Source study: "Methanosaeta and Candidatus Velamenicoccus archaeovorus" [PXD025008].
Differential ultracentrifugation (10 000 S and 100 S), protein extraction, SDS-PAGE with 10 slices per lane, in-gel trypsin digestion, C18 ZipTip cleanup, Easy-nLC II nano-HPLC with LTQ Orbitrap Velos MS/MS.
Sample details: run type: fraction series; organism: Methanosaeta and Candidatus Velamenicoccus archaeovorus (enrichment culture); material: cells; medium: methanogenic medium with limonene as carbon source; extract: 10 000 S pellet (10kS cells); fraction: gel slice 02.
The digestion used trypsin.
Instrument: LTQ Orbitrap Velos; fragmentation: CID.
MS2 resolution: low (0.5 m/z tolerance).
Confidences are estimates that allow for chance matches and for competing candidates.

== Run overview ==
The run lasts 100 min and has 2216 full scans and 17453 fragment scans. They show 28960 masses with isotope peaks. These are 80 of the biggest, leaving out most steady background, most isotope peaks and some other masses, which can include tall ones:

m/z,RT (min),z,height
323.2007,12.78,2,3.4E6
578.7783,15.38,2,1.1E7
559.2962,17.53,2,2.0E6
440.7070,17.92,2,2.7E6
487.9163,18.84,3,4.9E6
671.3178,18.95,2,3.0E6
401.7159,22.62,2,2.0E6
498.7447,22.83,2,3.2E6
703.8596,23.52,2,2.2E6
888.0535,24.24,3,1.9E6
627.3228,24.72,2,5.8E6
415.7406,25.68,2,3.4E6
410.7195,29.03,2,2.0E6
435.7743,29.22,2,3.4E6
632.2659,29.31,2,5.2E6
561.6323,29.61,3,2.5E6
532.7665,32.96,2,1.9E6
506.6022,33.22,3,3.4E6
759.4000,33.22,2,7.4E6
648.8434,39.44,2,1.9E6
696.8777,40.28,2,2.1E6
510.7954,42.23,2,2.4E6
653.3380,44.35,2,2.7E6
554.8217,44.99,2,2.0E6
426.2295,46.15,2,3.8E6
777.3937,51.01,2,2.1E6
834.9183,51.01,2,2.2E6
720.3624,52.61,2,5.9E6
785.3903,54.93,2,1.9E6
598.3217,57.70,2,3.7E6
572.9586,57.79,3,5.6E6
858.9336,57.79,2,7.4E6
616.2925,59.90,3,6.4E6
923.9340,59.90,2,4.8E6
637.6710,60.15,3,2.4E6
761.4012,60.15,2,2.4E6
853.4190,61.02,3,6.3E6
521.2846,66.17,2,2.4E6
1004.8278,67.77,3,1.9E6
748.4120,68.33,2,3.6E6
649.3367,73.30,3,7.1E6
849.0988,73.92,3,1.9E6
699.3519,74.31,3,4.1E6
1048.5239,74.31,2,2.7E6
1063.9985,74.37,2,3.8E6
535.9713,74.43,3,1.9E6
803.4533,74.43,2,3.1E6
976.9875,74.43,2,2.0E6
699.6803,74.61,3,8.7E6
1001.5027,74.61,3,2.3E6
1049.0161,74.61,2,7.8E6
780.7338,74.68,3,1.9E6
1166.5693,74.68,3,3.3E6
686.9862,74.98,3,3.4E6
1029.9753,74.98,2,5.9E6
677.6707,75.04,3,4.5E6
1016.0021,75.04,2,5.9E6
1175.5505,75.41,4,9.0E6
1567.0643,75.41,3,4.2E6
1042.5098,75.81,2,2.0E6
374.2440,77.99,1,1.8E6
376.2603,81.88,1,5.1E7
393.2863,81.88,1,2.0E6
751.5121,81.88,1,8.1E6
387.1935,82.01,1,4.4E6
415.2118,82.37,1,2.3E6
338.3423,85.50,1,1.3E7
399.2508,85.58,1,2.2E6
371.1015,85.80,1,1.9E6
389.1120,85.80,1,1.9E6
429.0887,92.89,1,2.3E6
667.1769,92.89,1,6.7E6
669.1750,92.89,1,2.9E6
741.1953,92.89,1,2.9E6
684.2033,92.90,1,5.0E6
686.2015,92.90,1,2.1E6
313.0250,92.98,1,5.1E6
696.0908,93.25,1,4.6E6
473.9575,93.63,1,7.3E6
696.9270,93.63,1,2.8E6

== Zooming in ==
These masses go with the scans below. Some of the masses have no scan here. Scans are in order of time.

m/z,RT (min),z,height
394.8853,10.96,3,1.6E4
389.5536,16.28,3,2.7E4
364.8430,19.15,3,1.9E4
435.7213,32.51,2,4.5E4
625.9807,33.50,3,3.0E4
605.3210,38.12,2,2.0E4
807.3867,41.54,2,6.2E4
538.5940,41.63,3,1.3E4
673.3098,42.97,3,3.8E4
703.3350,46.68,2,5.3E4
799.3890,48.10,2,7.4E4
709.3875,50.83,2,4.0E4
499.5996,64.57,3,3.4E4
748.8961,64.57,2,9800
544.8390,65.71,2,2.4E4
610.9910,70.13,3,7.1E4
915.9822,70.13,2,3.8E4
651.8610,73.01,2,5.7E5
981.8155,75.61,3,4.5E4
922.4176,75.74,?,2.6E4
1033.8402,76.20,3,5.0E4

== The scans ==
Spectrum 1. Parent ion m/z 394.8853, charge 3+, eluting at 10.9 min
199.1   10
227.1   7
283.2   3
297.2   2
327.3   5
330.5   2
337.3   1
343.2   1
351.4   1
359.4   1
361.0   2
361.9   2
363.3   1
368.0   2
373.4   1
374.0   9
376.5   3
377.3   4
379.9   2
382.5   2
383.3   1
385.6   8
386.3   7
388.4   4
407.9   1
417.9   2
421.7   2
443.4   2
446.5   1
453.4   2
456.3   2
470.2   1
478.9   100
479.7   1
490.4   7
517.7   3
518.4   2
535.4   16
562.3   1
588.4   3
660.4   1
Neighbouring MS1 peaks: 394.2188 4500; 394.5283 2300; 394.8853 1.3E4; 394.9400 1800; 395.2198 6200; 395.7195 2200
Best candidate: IIAAHQQM[Oxidation]VR (confidence 95%)
Fragment annotation: a2 = 199.1 | b2 = 227.1 | y7++ = 443.4 | y8++ = 478.9 | y9++ = 535.4

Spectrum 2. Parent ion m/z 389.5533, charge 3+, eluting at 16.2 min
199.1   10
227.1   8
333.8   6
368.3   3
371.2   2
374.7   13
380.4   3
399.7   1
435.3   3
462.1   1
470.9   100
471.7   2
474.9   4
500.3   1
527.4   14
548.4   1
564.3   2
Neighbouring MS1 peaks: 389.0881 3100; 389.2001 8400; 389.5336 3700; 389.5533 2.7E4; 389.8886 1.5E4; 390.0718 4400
Compared with scan 1, the neutral mass is about 16.00 Da lighter. Shared peaks include that scan's b2. Moved by the same mass, divided by the ion's charge: scan 1's y7++ to 435.3, y8++ to 470.9, y9++ to 527.4.
Best candidate: IIAAHQQMVR (confidence 90%)
Fragment annotation: a2 = 199.1 | b2 = 227.1 | y7++ = 435.3 | y8++ = 470.9 | y9++ = 527.4

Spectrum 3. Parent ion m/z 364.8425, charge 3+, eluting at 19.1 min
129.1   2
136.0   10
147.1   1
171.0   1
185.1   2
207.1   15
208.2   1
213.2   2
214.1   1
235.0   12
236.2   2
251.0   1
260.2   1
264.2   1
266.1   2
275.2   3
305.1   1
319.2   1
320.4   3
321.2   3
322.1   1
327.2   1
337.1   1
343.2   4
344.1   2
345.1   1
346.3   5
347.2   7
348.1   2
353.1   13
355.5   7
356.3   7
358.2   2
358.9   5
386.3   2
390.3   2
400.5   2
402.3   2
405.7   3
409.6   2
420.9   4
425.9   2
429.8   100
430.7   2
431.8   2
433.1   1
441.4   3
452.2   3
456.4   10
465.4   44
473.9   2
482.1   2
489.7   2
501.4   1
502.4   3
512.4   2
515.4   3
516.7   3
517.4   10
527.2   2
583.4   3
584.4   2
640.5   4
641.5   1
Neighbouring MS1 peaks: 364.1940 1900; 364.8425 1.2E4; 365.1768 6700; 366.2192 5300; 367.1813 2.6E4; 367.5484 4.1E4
Best candidate: YASMLHDAGK (confidence 95%)
Fragment annotation: immonium Y = 136.0 | a2 = 207.1 | b2 = 235.0 | y3 = 275.2 | y7++ = 386.3 | y8++ = 429.8 | y9-H2O++ = 456.4 | y9++ = 465.4 | y6 = 640.5 | y6 isotope = 641.5

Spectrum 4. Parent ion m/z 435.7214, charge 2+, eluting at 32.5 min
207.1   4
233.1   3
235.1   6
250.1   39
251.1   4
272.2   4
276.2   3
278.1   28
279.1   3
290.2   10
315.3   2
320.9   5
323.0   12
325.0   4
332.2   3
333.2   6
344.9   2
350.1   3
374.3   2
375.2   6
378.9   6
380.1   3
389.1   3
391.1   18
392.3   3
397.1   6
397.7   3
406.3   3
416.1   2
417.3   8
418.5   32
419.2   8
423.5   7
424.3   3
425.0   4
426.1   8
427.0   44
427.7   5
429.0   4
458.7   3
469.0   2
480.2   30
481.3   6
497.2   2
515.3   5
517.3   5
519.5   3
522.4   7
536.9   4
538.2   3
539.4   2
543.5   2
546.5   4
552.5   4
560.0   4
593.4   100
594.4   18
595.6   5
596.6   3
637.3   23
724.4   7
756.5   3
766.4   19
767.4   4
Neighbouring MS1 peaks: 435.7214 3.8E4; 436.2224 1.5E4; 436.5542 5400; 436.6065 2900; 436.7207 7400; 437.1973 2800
Best candidate: NYIFGEK (confidence 99%)
Fragment annotation: a2 = 250.1 | y2 = 276.2 | b2 = 278.1 | y3 = 333.2 | b3-NH3 = 374.3 | b3 = 391.1 | b3 isotope = 392.3 | p-H2O++ = 427.0 | y4 = 480.2 | y4 isotope = 481.3 | b4 = 538.2 | y5 = 593.4 | y5 isotope = 594.4 | b6 = 724.4 | y6 = 756.5

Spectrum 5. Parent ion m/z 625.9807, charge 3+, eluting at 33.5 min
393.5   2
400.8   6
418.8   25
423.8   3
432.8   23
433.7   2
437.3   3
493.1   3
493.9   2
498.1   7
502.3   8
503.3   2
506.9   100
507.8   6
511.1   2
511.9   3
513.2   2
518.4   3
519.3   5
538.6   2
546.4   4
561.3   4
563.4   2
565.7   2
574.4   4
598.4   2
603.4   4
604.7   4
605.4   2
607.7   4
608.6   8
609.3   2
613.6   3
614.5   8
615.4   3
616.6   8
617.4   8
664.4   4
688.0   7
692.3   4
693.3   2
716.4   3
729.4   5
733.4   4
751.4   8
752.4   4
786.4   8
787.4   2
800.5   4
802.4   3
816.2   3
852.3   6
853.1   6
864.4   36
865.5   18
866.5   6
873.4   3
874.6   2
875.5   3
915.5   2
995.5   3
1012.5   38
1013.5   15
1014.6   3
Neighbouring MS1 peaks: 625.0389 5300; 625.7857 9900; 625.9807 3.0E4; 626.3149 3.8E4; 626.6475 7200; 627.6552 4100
Best candidate: TAMKDM[Oxidation]GLPDANIQQVK (confidence 55%); else TAM[Oxidation]KDMGLPDANIQQVK (confidence 40%)
These differ only in where the modification sits.
Fragment annotation, assuming the first: b8++ = 432.8 | y4 = 502.3 | y4 isotope = 503.3 | y9++ = 506.9 | y6 = 729.4 | b7 = 751.4 | b7 isotope = 752.4 | y7 = 800.5 | b8 = 864.4 | y8 = 915.5 | y9 = 1012.5 | y9 isotope = 1013.5

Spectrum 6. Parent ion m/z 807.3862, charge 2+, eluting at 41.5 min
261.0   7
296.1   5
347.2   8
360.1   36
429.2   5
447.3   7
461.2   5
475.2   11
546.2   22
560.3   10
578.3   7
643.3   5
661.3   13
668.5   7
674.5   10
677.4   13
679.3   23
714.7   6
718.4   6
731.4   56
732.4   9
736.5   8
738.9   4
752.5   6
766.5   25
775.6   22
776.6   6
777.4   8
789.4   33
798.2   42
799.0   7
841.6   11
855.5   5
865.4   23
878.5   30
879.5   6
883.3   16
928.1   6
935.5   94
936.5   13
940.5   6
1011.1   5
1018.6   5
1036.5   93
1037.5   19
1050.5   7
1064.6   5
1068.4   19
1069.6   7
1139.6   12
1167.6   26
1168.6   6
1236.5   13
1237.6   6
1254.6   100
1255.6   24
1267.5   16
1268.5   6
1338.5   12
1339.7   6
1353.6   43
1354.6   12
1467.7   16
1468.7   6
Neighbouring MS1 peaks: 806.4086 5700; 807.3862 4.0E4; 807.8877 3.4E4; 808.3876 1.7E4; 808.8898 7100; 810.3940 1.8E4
Best candidate: M[Oxidation]IVSMTGFGQAQAEK (confidence 99%)
Fragment annotation: b2 = 261.0 | y3 = 347.2 | b3 = 360.1 | b4-H2O = 429.2 | b4 = 447.3 | y4 = 475.2 | y5 = 546.2 | b5-H2O = 560.3 | b5 = 578.3 | b6-H2O = 661.3 | y6 = 674.5 | y13++ = 677.4 | b6 = 679.3 | b7-H2O = 718.4 | y7 = 731.4 | y7 isotope = 732.4 | b7 = 736.5 | p-H2O++ = 798.2 | b8-H2O = 865.4 | y8 = 878.5 | y8 isotope = 879.5 | b8 = 883.3 | y9 = 935.5 | y9 isotope = 936.5 | b9 = 940.5 | y10-H2O = 1018.6 | y10 = 1036.5 | y10 isotope = 1037.5 | b10-H2O = 1050.5 | b10 = 1068.4 | b10 isotope = 1069.6 | b11 = 1139.6 | y11 = 1167.6 | y11 isotope = 1168.6 | y12-H2O = 1236.5 | y12 = 1254.6 | y12 isotope = 1255.6 | b12 = 1267.5 | b12 isotope = 1268.5 | b13 = 1338.5 | b13 isotope = 1339.7 | y13 = 1353.6 | y13 isotope = 1354.6 | b14 = 1467.7 | b14 isotope = 1468.7

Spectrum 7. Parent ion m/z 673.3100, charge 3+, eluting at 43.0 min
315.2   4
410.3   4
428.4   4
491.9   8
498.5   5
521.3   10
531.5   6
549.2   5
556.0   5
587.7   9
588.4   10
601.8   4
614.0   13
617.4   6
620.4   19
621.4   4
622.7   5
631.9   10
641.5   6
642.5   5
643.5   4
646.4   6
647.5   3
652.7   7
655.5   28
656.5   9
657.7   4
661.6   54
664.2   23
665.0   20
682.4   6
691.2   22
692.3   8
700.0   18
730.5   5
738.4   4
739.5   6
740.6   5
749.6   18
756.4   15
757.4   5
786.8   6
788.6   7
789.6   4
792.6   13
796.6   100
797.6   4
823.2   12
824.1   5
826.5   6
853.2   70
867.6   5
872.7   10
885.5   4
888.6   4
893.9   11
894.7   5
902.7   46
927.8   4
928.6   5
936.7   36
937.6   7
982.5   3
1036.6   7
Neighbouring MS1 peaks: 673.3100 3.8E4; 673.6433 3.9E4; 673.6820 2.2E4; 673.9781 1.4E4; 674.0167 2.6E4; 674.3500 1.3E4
Best candidate: EHFDINPEDETAVM[Oxidation]VQK (confidence 99%)
Fragment annotation: b8++ = 491.9 | y4 = 521.3 | b10++ = 614.0 | y5 = 620.4 | y5 isotope = 621.4 | y11++ = 631.9 | b11-H2O++ = 655.5 | b11++ = 664.2 | b12++ = 700.0 | b6-H2O = 738.4 | b13++ = 749.6 | b6 = 756.4 | b6 isotope = 757.4 | y7 = 792.6 | b14++ = 823.2 | b7 = 853.2 | b15++ = 872.7 | b16++ = 936.7 | b8 = 982.5 | y9 = 1036.6

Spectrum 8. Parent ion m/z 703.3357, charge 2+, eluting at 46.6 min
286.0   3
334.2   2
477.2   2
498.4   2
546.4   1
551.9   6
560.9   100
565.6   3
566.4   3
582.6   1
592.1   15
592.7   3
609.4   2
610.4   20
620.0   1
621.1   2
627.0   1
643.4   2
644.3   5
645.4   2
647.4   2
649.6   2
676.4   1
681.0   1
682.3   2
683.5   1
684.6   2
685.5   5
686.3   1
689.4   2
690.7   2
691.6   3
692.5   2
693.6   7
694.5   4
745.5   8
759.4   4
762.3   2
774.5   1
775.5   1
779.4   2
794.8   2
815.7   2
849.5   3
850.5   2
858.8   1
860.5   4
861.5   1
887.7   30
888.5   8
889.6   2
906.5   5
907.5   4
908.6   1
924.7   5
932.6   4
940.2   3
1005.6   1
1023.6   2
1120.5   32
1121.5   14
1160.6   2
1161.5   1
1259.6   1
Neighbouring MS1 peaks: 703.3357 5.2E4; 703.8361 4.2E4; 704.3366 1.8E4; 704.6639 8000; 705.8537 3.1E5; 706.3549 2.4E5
Best candidate: GEVPYTDPDWVK (confidence 99%)
Fragment annotation: b3 = 286.0 | y9-H2O++ = 551.9 | y9++ = 560.9 | y10++ = 610.4 | y5 = 644.3 | y5 isotope = 645.4 | y6 = 759.4 | y7 = 860.5 | y7 isotope = 861.5 | y8 = 1023.6 | y9 = 1120.5 | y9 isotope = 1121.5 | b10 = 1160.6 | b10 isotope = 1161.5

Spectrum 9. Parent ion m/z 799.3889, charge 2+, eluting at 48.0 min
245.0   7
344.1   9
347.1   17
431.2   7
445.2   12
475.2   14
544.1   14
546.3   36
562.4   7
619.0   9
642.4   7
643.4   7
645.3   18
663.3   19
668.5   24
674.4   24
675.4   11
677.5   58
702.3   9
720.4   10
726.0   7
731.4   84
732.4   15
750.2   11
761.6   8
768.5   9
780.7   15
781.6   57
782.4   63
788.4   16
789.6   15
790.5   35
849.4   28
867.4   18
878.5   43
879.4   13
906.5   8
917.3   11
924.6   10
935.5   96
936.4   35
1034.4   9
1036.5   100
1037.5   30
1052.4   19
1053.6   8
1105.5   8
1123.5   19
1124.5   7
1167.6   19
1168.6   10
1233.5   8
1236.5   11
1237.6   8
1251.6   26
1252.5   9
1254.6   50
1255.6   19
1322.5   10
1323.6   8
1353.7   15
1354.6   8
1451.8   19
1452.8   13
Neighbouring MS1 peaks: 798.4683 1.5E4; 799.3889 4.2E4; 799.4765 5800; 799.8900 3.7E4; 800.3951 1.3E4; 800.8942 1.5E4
Relative to scan 6, this peptide measures about 15.99 Da lighter. Recurring here: scan 6's y7, y8, y9, y10, y11, y12, y13 and y13++. Moved by the same mass: that scan's b2 to 245.0, b3 to 344.1, b4 to 431.2, b5 to 562.4, b6 to 663.3.
Best candidate: MIVSMTGFGQAQAEK (confidence 99%)
Fragment annotation: b2 = 245.0 | b3 = 344.1 | y3 = 347.1 | b4 = 431.2 | y4 = 475.2 | y5 = 546.3 | b5 = 562.4 | y12-H2O++ = 619.0 | b6-H2O = 645.3 | b6 = 663.3 | y13-H2O++ = 668.5 | y6 = 674.4 | y6 isotope = 675.4 | y13++ = 677.5 | b7-H2O = 702.3 | b7 = 720.4 | y7 = 731.4 | y7 isotope = 732.4 | p-H2O++ = 790.5 | b8-H2O = 849.4 | b8 = 867.4 | y8 = 878.5 | y8 isotope = 879.4 | b9-H2O = 906.5 | b9 = 924.6 | y9 = 935.5 | y9 isotope = 936.4 | y10 = 1036.5 | y10 isotope = 1037.5 | b10 = 1052.4 | b10 isotope = 1053.6 | b11-H2O = 1105.5 | b11 = 1123.5 | b11 isotope = 1124.5 | y11 = 1167.6 | y11 isotope = 1168.6 | b12-H2O = 1233.5 | b12 = 1251.6 | b12 isotope = 1252.5 | y12 = 1254.6 | y12 isotope = 1255.6 | b13 = 1322.5 | b13 isotope = 1323.6 | y13 = 1353.7 | y13 isotope = 1354.6 | b14 = 1451.8 | b14 isotope = 1452.8

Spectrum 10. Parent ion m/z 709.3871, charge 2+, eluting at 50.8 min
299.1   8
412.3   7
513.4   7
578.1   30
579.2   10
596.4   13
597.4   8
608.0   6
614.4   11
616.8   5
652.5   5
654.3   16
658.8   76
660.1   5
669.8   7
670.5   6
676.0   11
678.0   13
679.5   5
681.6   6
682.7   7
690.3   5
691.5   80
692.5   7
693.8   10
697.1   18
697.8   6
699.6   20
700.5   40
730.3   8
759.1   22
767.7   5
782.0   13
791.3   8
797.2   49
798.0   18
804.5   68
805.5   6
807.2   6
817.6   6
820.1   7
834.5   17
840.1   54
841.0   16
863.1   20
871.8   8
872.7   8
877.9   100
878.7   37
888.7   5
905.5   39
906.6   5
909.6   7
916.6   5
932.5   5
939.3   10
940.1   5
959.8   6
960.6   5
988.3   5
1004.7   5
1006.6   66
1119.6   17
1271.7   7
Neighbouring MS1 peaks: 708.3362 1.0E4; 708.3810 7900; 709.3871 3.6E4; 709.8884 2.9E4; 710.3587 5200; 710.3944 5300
Best candidate: ANLLTTPDFQAVK (confidence 99%)
Fragment annotation: b4 = 412.3 | b5 = 513.4 | b6-H2O = 596.4 | b6 = 614.4 | y6-NH3 = 690.3 | p-H2O++ = 700.5 | y7 = 804.5 | y7 isotope = 805.5 | y8 = 905.5 | y8 isotope = 906.6 | y9 = 1006.6 | y10 = 1119.6 | b12 = 1271.7

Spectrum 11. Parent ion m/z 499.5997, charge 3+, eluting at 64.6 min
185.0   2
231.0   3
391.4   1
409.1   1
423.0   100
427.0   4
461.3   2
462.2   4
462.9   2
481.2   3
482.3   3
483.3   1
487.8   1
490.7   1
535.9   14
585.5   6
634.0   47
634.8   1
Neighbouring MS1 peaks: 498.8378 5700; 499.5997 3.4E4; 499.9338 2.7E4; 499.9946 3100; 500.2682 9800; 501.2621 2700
Best candidate: DDPVFAAILHSGVR (confidence 90%)
Fragment annotation: b2 = 231.0 | y12+++ = 423.0 | y9++ = 462.2 | y10++ = 535.9 | y11++ = 585.5 | y12++ = 634.0

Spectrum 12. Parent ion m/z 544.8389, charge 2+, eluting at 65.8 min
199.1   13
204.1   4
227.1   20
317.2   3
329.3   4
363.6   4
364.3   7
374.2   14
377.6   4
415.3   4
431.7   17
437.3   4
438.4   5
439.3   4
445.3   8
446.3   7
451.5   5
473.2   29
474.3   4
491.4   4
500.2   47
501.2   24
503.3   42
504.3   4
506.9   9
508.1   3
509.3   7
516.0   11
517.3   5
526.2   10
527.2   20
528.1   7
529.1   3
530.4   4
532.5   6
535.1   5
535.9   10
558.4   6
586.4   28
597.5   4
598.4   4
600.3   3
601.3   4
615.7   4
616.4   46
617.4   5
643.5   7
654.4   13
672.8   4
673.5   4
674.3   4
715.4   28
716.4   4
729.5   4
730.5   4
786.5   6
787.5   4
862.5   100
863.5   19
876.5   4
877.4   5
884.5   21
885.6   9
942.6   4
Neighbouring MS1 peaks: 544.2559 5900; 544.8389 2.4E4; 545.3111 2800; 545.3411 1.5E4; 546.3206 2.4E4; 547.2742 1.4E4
Best candidate: LLFVIGDIAK (confidence 99%)
Fragment annotation: a2 = 199.1 | b2 = 227.1 | b3 = 374.2 | y8++ = 431.7 | a4 = 445.3 | y4 = 446.3 | b4 = 473.2 | b4 isotope = 474.3 | y5 = 503.3 | y5 isotope = 504.3 | p-H2O++ = 535.9 | a5 = 558.4 | b5 = 586.4 | y6 = 616.4 | y6 isotope = 617.4 | b6 = 643.5 | y7 = 715.4 | y7 isotope = 716.4 | y8 = 862.5 | y8 isotope = 863.5 | b9 = 942.6

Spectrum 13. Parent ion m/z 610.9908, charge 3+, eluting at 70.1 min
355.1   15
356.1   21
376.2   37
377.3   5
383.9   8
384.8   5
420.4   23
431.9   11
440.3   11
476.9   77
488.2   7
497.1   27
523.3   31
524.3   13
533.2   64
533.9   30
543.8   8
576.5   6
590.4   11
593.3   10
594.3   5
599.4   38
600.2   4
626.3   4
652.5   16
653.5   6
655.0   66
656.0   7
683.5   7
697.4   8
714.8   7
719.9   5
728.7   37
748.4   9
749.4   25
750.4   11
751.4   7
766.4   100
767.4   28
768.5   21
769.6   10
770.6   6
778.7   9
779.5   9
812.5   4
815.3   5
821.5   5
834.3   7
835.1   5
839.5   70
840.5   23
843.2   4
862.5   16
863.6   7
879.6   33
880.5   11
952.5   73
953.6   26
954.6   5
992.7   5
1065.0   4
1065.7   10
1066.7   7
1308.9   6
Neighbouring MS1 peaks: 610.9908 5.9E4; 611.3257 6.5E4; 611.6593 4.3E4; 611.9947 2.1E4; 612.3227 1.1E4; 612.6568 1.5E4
Best candidate: SPQAIEAAALLNEFTQK (confidence 99%)
Fragment annotation: y3 = 376.2 | y3 isotope = 377.3 | y6++ = 383.9 | b9++ = 420.4 | y7++ = 440.3 | b10++ = 476.9 | y8++ or b5 = 497.1 | y4 = 523.3 | y4 isotope = 524.3 | b11++ = 533.2 | b12++ = 590.4 | b6 = 626.3 | y5 = 652.5 | y5 isotope = 653.5 | b13++ = 655.0 | b7 = 697.4 | b14++ = 728.7 | y6-H2O = 748.4 | y6-NH3 = 749.4 | y6-NH3 isotope = 750.4 | y6 = 766.4 | y6 isotope = 767.4 | b9-H2O = 821.5 | b9 = 839.5 | b9 isotope = 840.5 | b16++ = 843.2 | y7-NH3 = 862.5 | y7-NH3 isotope = 863.6 | y7 = 879.6 | y7 isotope = 880.5 | b10 = 952.5 | b10 isotope = 953.6 | y8 = 992.7 | b11 = 1065.7 | b11 isotope = 1066.7 | b13 = 1308.9

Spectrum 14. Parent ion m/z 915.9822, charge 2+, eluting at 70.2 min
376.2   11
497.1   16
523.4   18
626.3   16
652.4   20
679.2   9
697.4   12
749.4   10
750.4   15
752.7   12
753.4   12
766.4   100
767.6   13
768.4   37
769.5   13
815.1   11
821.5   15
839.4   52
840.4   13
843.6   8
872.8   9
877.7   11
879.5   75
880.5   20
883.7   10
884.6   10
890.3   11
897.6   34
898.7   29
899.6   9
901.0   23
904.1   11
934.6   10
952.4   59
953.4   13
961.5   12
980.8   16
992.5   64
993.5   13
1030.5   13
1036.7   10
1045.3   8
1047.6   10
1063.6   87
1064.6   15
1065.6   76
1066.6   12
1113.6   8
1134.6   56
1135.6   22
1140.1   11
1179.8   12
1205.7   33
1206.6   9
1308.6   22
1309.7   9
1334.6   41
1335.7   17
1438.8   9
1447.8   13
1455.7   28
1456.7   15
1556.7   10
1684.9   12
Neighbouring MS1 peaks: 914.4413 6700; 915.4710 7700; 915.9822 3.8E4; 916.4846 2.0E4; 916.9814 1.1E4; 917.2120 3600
The same neutral mass as scan 13, at another charge and at about the same time. The peaks in common include scan 13's b11, b13, y3, y4, y5, y6, y7 and y8.
Best candidate: SPQAIEAAALLNEFTQK (confidence 99%)
Fragment annotation: y3 = 376.2 | y4 = 523.4 | b6 = 626.3 | y5 = 652.4 | b7-H2O = 679.2 | b7 = 697.4 | y6-NH3 = 749.4 | b8-H2O = 750.4 | y6 = 766.4 | y6 isotope = 767.6 | b8 = 768.4 | b8 isotope = 769.5 | y15-H2O++ = 815.1 | b9-H2O = 821.5 | b9 = 839.4 | b9 isotope = 840.4 | y7 = 879.5 | y7 isotope = 880.5 | b10-H2O = 934.6 | b10 = 952.4 | b10 isotope = 953.4 | y8 = 992.5 | y8 isotope = 993.5 | b11-H2O = 1047.6 | y9 = 1063.6 | y9 isotope = 1064.6 | b11 = 1065.6 | b11 isotope = 1066.6 | y10 = 1134.6 | y10 isotope = 1135.6 | y11 = 1205.7 | y11 isotope = 1206.6 | b13 = 1308.6 | b13 isotope = 1309.7 | y12 = 1334.6 | y12 isotope = 1335.7 | b14-NH3 = 1438.8 | y13 = 1447.8 | b14 = 1455.7 | b14 isotope = 1456.7 | b15 = 1556.7 | b16 = 1684.9

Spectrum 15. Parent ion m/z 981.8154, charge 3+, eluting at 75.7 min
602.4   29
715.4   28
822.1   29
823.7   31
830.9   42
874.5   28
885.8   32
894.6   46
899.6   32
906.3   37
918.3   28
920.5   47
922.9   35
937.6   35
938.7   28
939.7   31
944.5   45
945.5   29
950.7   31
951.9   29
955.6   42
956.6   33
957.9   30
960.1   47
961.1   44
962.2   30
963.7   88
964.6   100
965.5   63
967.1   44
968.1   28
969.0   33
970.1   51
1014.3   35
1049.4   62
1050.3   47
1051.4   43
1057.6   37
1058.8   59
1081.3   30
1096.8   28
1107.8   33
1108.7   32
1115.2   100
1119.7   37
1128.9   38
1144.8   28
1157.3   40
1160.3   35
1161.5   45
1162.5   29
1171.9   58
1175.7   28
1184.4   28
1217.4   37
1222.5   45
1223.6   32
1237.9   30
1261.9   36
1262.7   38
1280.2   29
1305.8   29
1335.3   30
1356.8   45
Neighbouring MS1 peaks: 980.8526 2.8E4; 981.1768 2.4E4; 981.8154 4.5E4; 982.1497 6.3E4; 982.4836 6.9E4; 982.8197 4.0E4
Best candidate: VLFDGMTQNTPYAYWVASALLTDNPR (confidence 60%); else anything else (confidence 40%)
Fragment annotation: y5 = 602.4 | y6 = 715.4 | b8-H2O = 874.5 | b15++ = 894.6 | y8 = 899.6 | y10 = 1057.6 | b19++ = 1058.8 | b20++ = 1115.2 | b21++ = 1171.9 | b22++ = 1222.5

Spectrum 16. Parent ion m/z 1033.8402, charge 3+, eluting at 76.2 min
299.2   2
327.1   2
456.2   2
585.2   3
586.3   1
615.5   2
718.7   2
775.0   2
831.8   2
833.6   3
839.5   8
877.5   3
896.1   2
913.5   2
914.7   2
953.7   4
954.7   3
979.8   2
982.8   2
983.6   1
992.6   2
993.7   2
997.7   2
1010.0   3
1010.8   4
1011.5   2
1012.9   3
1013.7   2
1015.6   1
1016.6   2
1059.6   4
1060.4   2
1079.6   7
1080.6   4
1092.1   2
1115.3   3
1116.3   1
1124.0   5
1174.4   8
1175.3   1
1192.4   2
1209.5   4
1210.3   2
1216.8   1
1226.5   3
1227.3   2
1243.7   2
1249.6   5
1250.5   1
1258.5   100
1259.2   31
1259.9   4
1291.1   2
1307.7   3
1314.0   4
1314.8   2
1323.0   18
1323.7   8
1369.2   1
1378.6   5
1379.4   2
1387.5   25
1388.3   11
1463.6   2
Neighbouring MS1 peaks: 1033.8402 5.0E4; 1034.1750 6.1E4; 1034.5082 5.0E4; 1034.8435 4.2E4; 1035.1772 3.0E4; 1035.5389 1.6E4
Best candidate: YYEEPATQVLDEIIKDISDM[Oxidation]DIEVVR (confidence 99%)
Fragment annotation: b3 = 456.2 | b4 = 585.2 | b4 isotope = 586.3 | y22+++ = 839.5 | y7 = 877.5 | y15++ = 896.1 | y16++ = 953.7 | y17++ = 1010.0 | y18++ = 1059.6 | y9 = 1079.6 | y9 isotope = 1080.6 | y19++ = 1124.0 | y21++ = 1209.5 | y22++ = 1258.5 | y11 = 1307.7 | y23++ = 1323.0 | y24++ = 1387.5

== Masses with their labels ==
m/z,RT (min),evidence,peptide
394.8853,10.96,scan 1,IIAAHQQM[Oxidation]VR
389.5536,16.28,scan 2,IIAAHQQMVR
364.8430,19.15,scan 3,YASMLHDAGK
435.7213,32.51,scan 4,NYIFGEK
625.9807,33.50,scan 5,TAMKDM[Oxidation]GLPDANIQQVK (site uncertain)
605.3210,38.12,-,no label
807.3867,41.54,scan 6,M[Oxidation]IVSMTGFGQAQAEK
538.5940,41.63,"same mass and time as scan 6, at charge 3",M[Oxidation]IVSMTGFGQAQAEK
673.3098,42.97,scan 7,EHFDINPEDETAVM[Oxidation]VQK
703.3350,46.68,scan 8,GEVPYTDPDWVK
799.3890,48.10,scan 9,MIVSMTGFGQAQAEK
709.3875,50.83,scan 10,ANLLTTPDFQAVK
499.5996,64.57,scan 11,DDPVFAAILHSGVR
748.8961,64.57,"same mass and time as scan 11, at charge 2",DDPVFAAILHSGVR
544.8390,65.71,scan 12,LLFVIGDIAK
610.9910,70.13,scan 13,SPQAIEAAALLNEFTQK
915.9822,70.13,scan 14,SPQAIEAAALLNEFTQK
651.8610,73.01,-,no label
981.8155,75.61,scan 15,VLFDGMTQNTPYAYWVASALLTDNPR (uncertain)
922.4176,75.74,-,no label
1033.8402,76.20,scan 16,YYEEPATQVLDEIIKDISDM[Oxidation]DIEVVR